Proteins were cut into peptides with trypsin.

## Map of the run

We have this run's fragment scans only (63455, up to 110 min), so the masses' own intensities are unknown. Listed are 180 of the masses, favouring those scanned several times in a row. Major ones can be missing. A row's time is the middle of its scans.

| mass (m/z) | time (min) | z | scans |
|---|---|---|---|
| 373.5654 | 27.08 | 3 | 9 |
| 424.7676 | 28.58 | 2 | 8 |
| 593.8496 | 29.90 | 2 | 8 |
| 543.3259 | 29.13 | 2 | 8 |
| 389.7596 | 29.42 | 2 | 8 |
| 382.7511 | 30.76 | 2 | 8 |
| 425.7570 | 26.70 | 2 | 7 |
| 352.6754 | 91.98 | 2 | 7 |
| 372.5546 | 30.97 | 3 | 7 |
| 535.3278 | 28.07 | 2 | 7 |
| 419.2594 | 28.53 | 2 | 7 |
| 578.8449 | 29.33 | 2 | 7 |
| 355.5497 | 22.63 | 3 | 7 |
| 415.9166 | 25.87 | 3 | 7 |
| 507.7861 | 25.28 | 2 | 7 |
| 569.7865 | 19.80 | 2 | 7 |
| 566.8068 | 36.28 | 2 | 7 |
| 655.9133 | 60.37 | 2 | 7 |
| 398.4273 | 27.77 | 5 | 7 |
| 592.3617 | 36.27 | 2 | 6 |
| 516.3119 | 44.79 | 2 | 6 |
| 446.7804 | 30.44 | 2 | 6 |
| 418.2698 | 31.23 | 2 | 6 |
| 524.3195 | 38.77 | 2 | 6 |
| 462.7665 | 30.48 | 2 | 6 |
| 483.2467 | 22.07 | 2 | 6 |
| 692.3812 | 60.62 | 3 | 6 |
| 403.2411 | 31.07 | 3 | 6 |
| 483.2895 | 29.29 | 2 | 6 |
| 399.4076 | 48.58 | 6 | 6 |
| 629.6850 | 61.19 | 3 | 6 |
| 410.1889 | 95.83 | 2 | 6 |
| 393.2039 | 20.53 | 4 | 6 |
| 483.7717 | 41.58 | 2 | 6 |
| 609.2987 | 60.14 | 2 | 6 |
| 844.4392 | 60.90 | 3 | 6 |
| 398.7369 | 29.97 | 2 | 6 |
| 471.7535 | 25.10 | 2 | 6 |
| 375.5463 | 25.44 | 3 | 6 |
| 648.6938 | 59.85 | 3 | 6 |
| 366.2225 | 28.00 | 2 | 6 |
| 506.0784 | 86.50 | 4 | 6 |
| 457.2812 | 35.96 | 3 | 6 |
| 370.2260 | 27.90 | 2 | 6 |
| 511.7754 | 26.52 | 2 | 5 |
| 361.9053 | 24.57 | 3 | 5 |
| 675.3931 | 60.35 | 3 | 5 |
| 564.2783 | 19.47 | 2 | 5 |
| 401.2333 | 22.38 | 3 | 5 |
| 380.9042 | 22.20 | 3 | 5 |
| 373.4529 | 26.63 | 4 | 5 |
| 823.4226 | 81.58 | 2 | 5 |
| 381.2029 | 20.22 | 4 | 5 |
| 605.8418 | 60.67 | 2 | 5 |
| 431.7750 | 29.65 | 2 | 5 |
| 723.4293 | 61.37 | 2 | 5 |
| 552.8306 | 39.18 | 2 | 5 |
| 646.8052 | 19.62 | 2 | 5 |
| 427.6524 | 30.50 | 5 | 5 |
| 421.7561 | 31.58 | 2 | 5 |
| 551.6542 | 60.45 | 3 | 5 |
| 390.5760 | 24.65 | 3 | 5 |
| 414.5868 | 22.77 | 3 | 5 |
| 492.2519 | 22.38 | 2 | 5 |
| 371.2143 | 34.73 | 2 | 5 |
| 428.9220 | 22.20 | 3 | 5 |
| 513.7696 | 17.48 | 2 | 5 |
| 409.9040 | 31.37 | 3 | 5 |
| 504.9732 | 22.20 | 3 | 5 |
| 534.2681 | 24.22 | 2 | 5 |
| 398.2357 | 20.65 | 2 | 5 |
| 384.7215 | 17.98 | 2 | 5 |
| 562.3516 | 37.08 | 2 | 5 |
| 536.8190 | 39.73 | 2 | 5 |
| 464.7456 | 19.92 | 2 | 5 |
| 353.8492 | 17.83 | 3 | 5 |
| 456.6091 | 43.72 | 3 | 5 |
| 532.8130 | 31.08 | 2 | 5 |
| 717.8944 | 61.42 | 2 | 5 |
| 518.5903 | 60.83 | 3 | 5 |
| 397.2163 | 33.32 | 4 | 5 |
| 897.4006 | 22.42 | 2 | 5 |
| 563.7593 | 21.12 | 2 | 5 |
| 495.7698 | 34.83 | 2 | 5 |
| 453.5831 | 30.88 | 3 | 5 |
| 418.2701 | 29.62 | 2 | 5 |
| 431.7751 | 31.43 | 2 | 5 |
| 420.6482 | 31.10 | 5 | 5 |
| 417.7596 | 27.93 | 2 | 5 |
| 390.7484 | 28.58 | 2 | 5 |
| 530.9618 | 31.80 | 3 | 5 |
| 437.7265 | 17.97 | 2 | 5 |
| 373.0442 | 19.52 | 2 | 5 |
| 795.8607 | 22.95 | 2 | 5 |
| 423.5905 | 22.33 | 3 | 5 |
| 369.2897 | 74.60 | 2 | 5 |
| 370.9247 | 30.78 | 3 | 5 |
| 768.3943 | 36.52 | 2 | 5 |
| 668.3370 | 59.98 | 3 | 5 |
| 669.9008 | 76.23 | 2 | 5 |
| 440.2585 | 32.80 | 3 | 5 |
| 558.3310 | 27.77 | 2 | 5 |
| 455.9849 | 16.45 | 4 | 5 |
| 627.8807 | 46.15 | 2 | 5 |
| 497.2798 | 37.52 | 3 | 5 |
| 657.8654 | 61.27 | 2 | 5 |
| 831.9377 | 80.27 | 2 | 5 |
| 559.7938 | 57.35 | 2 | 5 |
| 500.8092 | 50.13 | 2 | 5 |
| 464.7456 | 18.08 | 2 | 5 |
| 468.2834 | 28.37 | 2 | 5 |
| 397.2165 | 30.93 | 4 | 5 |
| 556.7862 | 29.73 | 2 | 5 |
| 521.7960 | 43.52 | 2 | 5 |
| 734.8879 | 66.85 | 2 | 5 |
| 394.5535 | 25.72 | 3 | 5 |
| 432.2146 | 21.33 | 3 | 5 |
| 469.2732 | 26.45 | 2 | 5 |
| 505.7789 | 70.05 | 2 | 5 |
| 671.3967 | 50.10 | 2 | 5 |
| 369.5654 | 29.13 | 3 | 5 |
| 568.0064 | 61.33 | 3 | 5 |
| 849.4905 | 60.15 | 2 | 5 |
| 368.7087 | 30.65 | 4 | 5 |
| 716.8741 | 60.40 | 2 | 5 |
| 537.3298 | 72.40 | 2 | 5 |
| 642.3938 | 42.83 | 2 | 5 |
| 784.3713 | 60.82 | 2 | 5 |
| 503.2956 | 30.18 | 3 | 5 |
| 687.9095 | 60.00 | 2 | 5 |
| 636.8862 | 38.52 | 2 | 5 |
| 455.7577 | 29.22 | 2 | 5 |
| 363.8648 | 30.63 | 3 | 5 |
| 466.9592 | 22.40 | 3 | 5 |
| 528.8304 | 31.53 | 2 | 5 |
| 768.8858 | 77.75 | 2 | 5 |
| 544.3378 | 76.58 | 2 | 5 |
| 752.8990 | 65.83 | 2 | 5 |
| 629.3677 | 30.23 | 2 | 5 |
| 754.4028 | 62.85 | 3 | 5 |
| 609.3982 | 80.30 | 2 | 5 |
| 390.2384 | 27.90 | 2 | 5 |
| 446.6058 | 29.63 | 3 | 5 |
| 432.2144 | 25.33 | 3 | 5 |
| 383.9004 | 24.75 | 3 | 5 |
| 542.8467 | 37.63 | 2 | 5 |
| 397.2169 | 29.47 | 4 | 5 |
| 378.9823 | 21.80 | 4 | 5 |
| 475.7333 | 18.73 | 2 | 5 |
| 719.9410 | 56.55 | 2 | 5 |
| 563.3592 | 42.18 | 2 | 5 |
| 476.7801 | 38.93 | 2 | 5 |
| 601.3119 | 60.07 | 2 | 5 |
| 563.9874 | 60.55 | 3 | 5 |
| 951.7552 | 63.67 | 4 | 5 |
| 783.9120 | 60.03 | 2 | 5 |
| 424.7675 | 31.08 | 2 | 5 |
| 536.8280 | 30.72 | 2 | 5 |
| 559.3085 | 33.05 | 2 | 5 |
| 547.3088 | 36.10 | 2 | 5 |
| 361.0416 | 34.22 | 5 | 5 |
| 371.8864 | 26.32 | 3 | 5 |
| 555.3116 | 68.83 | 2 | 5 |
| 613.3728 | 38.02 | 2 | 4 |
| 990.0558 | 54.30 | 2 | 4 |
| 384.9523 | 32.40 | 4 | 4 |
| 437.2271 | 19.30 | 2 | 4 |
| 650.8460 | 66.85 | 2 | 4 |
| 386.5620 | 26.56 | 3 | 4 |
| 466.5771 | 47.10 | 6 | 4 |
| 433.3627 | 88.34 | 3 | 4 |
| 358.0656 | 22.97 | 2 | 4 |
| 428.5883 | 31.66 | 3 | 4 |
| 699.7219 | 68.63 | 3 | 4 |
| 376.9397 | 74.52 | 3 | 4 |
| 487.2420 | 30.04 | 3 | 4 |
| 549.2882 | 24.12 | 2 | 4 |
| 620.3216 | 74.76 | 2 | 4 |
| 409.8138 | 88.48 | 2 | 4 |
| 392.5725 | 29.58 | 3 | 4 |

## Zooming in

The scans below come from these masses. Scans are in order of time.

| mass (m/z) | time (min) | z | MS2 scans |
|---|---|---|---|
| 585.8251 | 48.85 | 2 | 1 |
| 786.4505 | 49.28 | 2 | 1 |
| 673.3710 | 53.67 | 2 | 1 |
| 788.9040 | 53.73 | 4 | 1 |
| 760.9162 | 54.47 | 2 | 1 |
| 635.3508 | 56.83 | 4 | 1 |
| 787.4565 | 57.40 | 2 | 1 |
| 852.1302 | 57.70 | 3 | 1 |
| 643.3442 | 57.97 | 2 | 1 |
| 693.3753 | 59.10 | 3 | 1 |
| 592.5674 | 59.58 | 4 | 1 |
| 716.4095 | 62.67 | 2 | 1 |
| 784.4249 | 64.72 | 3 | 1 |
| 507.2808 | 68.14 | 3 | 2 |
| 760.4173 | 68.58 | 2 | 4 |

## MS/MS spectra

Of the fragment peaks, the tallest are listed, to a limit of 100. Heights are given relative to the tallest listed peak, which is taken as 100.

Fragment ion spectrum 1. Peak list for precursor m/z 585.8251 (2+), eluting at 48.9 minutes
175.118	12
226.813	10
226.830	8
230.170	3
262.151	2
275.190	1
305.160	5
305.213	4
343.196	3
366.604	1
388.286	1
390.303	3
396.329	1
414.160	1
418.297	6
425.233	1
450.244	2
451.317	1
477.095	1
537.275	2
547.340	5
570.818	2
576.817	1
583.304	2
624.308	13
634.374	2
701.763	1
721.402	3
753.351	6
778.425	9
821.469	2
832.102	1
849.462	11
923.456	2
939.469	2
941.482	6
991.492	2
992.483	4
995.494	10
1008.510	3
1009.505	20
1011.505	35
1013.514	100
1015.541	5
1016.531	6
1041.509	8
First choice: [+304.2071]-IESSGAFR
Est. probability: 0.99
Fragment annotation:
mz,ion
175.12,y1+
305.16,y2-NH3+
305.21,intact tag
390.30,a1+
418.30,b1+
450.24,y4+
537.28,y5+
547.34,b2+
576.82,prec-H2O++
624.31,y6+
634.37,b3+
721.40,b4+
753.35,y7+
778.43,b5+
821.47,a6+
849.46,b6+

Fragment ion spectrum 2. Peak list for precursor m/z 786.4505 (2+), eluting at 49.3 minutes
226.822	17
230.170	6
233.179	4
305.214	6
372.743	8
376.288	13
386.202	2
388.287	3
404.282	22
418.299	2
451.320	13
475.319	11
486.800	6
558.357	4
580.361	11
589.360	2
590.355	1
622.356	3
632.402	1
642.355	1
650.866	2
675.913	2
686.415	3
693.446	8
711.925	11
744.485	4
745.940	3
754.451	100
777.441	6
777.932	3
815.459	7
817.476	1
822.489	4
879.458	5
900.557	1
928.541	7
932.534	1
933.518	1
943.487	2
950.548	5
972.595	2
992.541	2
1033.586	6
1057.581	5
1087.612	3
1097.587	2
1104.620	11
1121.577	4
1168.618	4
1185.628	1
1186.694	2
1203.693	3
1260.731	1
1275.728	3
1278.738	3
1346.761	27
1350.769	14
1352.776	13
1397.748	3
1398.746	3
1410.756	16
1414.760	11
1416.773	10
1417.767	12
First choice: [+304.2071]-VAM[+15.9949]QEIEK[+304.2071]
Est. probability: 0.99
Fragment annotation:
mz,ion
305.21,intact tag
376.29,a1+
404.28,b1+
451.32,y1+
475.32,b2+
558.36,b3-CH4SO+
580.36,y2+
622.36,b3+
686.42,b4-CH4SO+
693.45,y3+
754.45,prec-CH4SO++
777.44,prec-H2O++
777.93,prec-NH3++
815.46,b5-CH4SO+
822.49,y4+
879.46,b5+
928.54,b6-CH4SO+
932.53,y5-H2O+
933.52,y5-NH3+
950.55,y5+
992.54,b6+
1033.59,y6-CH4SO+
1057.58,b7-CH4SO+
1097.59,y6+
1104.62,y7-CH4SO+
1121.58,b7+
1168.62,y7+

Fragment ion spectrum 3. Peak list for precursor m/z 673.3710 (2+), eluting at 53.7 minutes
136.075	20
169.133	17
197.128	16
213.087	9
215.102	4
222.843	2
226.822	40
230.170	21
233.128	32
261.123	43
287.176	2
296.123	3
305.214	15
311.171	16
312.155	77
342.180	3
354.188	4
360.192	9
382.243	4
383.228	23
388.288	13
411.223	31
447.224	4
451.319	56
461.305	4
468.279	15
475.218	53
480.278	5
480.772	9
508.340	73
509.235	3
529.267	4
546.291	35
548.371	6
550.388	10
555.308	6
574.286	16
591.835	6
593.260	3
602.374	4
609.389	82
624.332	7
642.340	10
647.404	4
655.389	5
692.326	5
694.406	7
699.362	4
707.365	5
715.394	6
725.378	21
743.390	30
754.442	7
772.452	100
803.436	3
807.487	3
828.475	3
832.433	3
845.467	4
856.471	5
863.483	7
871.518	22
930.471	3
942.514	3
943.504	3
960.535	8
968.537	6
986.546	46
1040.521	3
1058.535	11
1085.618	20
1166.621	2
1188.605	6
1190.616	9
First choice: YPVDVYTGK[+304.2071]
Est. probability: 0.99
Fragment annotation:
mz,ion
136.08,imm Y
169.13,internal PV-CO
197.13,internal PV
215.10,internal VD
233.13,a2+
261.12,b2+
305.21,intact tag
312.16,internal PVD
342.18,b3-H2O+
360.19,b3+
411.22,internal PVDV
447.22,a4+
451.32,y1+
475.22,b4+
508.34,y2+
546.29,a5+
574.29,b5+
591.84,y8++
609.39,y3+
754.44,y4-H2O+
772.45,y4+
871.52,y5+
968.54,y6-H2O+
986.55,y6+
1085.62,y7+

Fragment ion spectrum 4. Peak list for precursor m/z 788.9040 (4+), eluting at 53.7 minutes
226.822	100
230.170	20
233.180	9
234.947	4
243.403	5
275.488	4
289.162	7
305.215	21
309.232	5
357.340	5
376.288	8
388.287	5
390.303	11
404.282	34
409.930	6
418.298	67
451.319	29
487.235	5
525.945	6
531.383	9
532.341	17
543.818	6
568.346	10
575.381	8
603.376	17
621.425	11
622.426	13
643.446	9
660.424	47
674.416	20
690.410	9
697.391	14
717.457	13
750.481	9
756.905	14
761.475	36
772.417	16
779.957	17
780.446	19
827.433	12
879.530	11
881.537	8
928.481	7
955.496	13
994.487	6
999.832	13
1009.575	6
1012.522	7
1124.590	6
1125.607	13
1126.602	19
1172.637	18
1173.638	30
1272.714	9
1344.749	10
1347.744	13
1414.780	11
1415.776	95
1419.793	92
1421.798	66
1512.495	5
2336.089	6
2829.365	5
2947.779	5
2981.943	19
First choice: no confident match

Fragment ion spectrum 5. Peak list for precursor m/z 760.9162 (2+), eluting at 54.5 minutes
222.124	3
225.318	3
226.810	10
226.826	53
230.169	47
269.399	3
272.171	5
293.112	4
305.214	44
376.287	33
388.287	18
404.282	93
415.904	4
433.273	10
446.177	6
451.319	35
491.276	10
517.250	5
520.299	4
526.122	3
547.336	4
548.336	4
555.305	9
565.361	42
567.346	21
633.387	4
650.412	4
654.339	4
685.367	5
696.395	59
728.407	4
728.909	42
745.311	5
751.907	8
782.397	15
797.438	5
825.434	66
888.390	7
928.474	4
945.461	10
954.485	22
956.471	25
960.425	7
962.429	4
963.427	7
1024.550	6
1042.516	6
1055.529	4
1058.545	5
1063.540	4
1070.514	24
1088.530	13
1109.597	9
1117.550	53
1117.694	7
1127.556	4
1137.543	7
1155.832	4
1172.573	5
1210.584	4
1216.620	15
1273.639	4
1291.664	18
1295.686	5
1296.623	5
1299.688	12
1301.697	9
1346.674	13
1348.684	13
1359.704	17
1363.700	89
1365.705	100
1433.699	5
First choice: [+304.2071]-VYEEMNK[+304.2071]
Est. probability: 0.99
Fragment annotation:
mz,ion
305.21,intact tag
376.29,a1+
404.28,b1+
451.32,y1+
548.34,y2-NH3+
565.36,y2+
567.35,b2+
751.91,prec-H2O++
797.44,a4+
825.43,b4+
928.47,a5+
954.49,y5+
956.47,b5+
1042.52,a6+
1070.51,b6+
1117.55,y6+

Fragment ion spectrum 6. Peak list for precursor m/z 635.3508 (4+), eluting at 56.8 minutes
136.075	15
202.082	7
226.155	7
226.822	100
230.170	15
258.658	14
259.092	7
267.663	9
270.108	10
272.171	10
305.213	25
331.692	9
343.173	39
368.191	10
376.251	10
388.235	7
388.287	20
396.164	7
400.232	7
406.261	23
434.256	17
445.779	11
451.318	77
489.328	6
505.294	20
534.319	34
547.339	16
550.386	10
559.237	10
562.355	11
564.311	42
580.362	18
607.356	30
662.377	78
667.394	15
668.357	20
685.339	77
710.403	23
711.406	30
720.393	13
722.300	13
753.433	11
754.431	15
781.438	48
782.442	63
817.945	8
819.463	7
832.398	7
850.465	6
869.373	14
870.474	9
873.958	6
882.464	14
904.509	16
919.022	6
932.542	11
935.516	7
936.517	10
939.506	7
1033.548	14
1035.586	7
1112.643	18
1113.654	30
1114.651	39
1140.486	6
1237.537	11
First choice: [+304.2071]-TQQIEELQK[+304.2071]EW[+15.9949]TQPR
Est. probability: 0.70
Fragment annotation:
mz,ion
272.17,y2+
305.21,intact tag
343.17,y5-H2O++
400.23,y3+
406.26,b1+
534.32,b2+
662.38,b3+
685.34,y5-H2O+
753.43,y9++
817.95,y10++
832.40,y6+
873.96,y11-NH3++
882.46,y11++
904.51,b5+
1033.55,b6+

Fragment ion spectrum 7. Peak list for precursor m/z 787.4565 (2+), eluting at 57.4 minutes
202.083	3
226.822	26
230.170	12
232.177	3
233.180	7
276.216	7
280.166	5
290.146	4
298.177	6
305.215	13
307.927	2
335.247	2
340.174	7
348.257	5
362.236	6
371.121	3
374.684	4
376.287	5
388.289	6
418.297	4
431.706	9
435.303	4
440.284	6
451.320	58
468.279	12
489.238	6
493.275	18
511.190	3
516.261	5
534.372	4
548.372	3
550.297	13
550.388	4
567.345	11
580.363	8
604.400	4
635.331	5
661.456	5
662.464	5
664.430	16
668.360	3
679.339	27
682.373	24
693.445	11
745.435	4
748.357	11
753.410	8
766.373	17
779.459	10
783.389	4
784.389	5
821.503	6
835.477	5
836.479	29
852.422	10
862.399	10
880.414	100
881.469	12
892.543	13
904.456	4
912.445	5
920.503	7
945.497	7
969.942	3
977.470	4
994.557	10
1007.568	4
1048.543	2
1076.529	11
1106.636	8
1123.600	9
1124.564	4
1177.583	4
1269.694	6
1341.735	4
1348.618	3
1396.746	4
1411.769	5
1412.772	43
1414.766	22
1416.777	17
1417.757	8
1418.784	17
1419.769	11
First choice: [+304.2071]-YVDAQIEK[+304.2071]
Est. probability: 0.99
Fragment annotation:
mz,ion
305.22,intact tag
440.28,a1+
451.32,y1+
468.28,b1+
567.35,b2+
580.36,y2+
682.37,b3+
693.45,y3+
753.41,b4+
821.50,y4+
881.47,b5+
892.54,y5+
994.56,b6+
1007.57,y6+
1106.64,y7+
1123.60,b7+

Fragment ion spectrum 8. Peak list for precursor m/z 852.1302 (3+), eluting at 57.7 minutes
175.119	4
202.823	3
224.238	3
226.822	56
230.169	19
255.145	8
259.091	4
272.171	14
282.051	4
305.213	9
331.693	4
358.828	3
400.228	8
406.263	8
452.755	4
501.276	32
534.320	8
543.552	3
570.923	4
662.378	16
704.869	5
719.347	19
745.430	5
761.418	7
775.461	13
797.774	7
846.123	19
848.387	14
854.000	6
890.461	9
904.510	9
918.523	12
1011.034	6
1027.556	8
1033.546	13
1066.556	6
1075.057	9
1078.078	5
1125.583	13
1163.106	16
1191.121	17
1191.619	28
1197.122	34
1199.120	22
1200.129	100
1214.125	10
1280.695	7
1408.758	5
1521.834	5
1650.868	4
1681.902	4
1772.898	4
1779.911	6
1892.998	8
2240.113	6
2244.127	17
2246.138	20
First choice: [+304.2071]-TQQIEELQK[+304.2071]EW[+31.9898]TQPR
Est. probability: 0.90
Fragment annotation:
mz,ion
175.12,y1+
255.15,y2-NH3+
259.09,internal EE
272.17,y2+
305.21,intact tag
400.23,y3+
406.26,b1+
501.28,y4+
534.32,b2+
662.38,b3+
704.87,y8++
719.35,y5+
761.42,y9++
775.46,b4+
846.12,prec-H2O+++
848.39,y6+
854.00,b9++
890.46,y11++
904.51,b5+
918.52,b10++
1011.03,y13++
1027.56,b11++
1033.55,b6+
1066.56,y14-NH3++
1075.06,y14++
1078.08,b12++
1280.70,y7+
1408.76,y8+
1521.83,y9+
1650.87,y10+
1779.91,y11+
1893.00,y12+

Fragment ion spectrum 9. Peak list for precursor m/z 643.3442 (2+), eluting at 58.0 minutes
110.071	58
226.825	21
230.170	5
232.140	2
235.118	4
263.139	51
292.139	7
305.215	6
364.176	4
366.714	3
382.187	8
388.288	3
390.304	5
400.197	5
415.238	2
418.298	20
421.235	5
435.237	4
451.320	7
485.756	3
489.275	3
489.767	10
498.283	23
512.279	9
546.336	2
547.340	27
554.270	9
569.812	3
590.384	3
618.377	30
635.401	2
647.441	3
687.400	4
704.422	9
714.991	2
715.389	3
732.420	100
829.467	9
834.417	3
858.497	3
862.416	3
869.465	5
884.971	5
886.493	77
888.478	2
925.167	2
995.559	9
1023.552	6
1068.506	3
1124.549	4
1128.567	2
First choice: [+304.2071]-IEANPGHPF
Est. probability: 0.99
Fragment annotation:
mz,ion
110.07,imm H
235.12,internal HP
263.14,y2+
292.14,internal PGH
305.22,intact tag
382.19,y3-H2O+
390.30,a1+
400.20,y3+
418.30,b1+
512.28,b7++
547.34,b2+
554.27,y5+
590.38,a3+
618.38,b3+
704.42,a4+
715.39,b4-NH3+
732.42,b4+
829.47,b5+
858.50,a6+
869.47,b6-NH3+
886.49,b6+
995.56,a7+
1023.55,b7+

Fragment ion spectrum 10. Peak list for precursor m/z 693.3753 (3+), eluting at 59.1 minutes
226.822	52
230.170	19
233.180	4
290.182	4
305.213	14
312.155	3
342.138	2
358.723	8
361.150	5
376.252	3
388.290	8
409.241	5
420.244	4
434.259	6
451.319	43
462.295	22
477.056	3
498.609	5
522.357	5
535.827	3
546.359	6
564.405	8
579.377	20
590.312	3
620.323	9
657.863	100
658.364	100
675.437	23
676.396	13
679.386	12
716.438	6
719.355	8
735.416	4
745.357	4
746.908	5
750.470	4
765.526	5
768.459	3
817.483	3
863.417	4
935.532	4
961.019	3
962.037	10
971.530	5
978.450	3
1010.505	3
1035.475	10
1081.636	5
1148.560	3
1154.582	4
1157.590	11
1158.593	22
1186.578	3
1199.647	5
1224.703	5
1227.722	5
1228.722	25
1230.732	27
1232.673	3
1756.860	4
First choice: [+304.2071]-DQEWN[+0.9840]GIITHGAK[+304.2071]
Est. probability: 0.98
Fragment annotation:
mz,ion
305.21,intact tag
358.72,y4++
409.24,y5++
420.24,b1+
451.32,y1+
522.36,y2+
579.38,y3+
716.44,y4+
817.48,y5+
863.42,b4+
978.45,b5+
1035.48,b6+
1148.56,b7+

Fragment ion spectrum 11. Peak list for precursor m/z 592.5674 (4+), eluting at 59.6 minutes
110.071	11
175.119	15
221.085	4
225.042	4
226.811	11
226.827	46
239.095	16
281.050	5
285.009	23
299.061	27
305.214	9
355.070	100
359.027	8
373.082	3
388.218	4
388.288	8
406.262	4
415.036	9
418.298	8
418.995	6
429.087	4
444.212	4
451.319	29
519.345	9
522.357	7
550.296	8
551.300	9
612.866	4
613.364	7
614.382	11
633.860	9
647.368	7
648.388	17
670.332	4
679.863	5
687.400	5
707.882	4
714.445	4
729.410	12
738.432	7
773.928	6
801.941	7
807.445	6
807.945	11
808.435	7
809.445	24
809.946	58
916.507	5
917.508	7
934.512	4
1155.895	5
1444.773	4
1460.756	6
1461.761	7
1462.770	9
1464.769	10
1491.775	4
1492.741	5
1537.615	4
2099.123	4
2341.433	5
First choice: [+304.2071]-INDGAAAHVLM[+15.9949]SESEAK[+304.2071]
Est. probability: 0.90
Fragment annotation:
mz,ion
110.07,imm H
305.21,intact tag
418.30,b1+
451.32,y1+
522.36,y2+
633.86,b10++
647.37,b3+
738.43,y4+
917.51,b7+

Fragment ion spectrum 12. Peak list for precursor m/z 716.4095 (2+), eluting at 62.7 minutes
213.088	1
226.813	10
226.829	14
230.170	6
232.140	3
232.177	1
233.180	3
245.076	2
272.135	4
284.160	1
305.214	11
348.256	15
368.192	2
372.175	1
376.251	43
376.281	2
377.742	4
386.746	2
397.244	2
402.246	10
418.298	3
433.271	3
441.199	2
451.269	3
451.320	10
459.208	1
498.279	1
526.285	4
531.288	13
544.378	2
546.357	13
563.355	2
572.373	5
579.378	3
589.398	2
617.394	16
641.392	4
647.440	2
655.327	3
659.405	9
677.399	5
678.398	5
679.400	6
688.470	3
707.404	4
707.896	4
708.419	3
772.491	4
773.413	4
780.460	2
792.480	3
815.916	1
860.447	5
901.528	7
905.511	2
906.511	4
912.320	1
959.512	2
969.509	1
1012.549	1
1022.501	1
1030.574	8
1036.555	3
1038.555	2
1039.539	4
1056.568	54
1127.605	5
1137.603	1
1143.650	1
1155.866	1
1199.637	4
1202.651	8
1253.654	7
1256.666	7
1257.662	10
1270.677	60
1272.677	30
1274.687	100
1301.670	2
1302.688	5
First choice: [+304.2071]-APVSLEELNR
Est. probability: 0.99
Fragment annotation:
mz,ion
272.14,y2-NH3+
284.16,internal PVS
305.21,intact tag
348.26,a1+
372.18,internal LEE
376.25,b1+
397.24,internal PVSL
402.25,y3+
459.21,internal SLEE
526.29,internal PVSLE
531.29,y4+
544.38,a3+
572.37,b3+
641.39,b4-H2O+
655.33,internal PVSLEE
659.41,b4+
707.40,prec-H2O++
707.90,prec-NH3++
772.49,b5+
773.41,y6+
860.45,y7+
901.53,b6+
959.51,y8+
1030.57,b7+
1038.56,y9-H2O+
1039.54,y9-NH3+
1056.57,y9+
1143.65,b8+

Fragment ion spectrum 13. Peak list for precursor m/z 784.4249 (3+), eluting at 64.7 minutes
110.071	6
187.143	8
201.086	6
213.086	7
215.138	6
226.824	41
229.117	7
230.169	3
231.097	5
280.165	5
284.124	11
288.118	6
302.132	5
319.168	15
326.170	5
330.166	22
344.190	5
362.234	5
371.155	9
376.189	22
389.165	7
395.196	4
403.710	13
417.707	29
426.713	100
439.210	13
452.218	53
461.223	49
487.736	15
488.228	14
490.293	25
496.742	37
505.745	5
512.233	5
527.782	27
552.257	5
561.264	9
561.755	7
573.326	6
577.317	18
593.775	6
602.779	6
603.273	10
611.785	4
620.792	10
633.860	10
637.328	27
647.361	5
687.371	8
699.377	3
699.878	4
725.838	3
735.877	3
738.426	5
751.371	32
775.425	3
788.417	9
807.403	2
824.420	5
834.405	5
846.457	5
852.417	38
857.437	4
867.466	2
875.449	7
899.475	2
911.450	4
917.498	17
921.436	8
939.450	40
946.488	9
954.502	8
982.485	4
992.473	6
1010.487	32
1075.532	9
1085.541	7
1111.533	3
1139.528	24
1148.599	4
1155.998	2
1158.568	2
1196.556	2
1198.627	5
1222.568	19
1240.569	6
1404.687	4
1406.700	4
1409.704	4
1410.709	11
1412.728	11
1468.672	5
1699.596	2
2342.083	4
Against scan 11, this peptide measures about 15.99 Da lighter. Shared peaks include scan 11's b3+, b7+, b10++ and y4+.
First choice: [+304.2071]-INDGAAAHVLMSESEAK[+304.2071]
Est. probability: 0.90
Fragment annotation:
mz,ion
110.07,imm H
527.78,b8++
577.32,b9++
633.86,b10++
647.36,b3+
687.37,b4-NH3+
699.38,b11++
699.88,b11++ isotope
738.43,y4+
775.43,b5+
807.40,b13++
846.46,b6+
867.47,y5+
899.48,b7-H2O+
917.50,b7+
954.50,y6+
1085.54,y7+
1198.63,y8+

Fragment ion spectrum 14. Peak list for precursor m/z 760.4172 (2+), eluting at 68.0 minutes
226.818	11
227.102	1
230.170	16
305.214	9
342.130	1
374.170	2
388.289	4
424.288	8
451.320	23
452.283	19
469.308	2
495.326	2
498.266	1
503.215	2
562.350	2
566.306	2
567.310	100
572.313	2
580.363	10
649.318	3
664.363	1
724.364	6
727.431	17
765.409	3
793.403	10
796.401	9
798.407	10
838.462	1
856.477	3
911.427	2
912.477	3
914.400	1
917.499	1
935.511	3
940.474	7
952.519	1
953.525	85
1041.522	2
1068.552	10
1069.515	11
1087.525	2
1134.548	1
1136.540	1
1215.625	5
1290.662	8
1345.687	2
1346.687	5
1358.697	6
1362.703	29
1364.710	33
First choice: [+304.2071]-FDPEFEK[+304.2071]
Est. probability: 0.99
Fragment annotation:
mz,ion
227.10,internal PE
305.21,intact tag
342.13,internal DPE
374.17,internal PEF
424.29,a1+
451.32,y1+
452.28,b1+
503.22,internal PEFE
562.35,y2-H2O+
567.31,b2+
580.36,y2+
664.36,b3+
727.43,y3+
765.41,a4+
793.40,b4+
838.46,y4-H2O+
856.48,y4+
912.48,a5+
935.51,y5-H2O+
940.47,b5+
953.53,y5+
1041.52,a6+
1068.55,y6+
1069.52,b6+

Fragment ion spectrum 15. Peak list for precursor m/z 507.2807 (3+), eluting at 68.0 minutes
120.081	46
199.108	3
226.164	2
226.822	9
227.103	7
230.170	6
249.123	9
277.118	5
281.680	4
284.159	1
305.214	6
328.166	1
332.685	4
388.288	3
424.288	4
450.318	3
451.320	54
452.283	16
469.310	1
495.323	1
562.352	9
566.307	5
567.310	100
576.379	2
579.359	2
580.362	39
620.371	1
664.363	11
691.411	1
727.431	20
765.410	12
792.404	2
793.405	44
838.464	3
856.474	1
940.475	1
Same neutral mass as scan 14, in a different charge state and at about the same time. The peaks in common include scan 14's b2+, b3+, b4+, b5+, y1+, y2+, y3+ and y4+.
First choice: [+304.2071]-FDPEFEK[+304.2071]
Est. probability: 0.99
Fragment annotation:
mz,ion
120.08,imm F
199.11,internal PE-CO
226.16,y1++
227.10,internal PE
249.12,internal EF-CO
277.12,internal EF
281.68,y2-H2O++
305.21,intact tag
424.29,a1+
451.32,y1+
452.28,b1+
562.35,y2-H2O+
567.31,b2+
580.36,y2+
664.36,b3+
727.43,y3+
765.41,a4+
793.41,b4+
838.46,y4-H2O+
856.47,y4+
940.48,b5+

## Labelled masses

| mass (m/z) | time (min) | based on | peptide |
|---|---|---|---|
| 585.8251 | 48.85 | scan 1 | [+304.2071]-IESSGAFR |
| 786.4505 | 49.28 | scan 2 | [+304.2071]-VAM[+15.9949]QEIEK[+304.2071] |
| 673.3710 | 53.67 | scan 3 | YPVDVYTGK[+304.2071] |
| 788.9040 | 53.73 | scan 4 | unknown |
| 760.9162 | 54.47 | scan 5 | [+304.2071]-VYEEMNK[+304.2071] |
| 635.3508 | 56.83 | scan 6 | [+304.2071]-TQQIEELQK[+304.2071]EW[+15.9949]TQPR (uncertain) |
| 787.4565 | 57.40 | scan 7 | [+304.2071]-YVDAQIEK[+304.2071] |
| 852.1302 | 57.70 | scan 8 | [+304.2071]-TQQIEELQK[+304.2071]EW[+31.9898]TQPR |
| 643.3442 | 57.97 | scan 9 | [+304.2071]-IEANPGHPF |
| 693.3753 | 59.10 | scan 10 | [+304.2071]-DQEWN[+0.9840]GIITHGAK[+304.2071] |
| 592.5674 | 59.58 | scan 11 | [+304.2071]-INDGAAAHVLM[+15.9949]SESEAK[+304.2071] |
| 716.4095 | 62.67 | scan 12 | [+304.2071]-APVSLEELNR |
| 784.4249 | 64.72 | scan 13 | [+304.2071]-INDGAAAHVLMSESEAK[+304.2071] |
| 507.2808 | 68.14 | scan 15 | [+304.2071]-FDPEFEK[+304.2071] |
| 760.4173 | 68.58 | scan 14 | [+304.2071]-FDPEFEK[+304.2071] |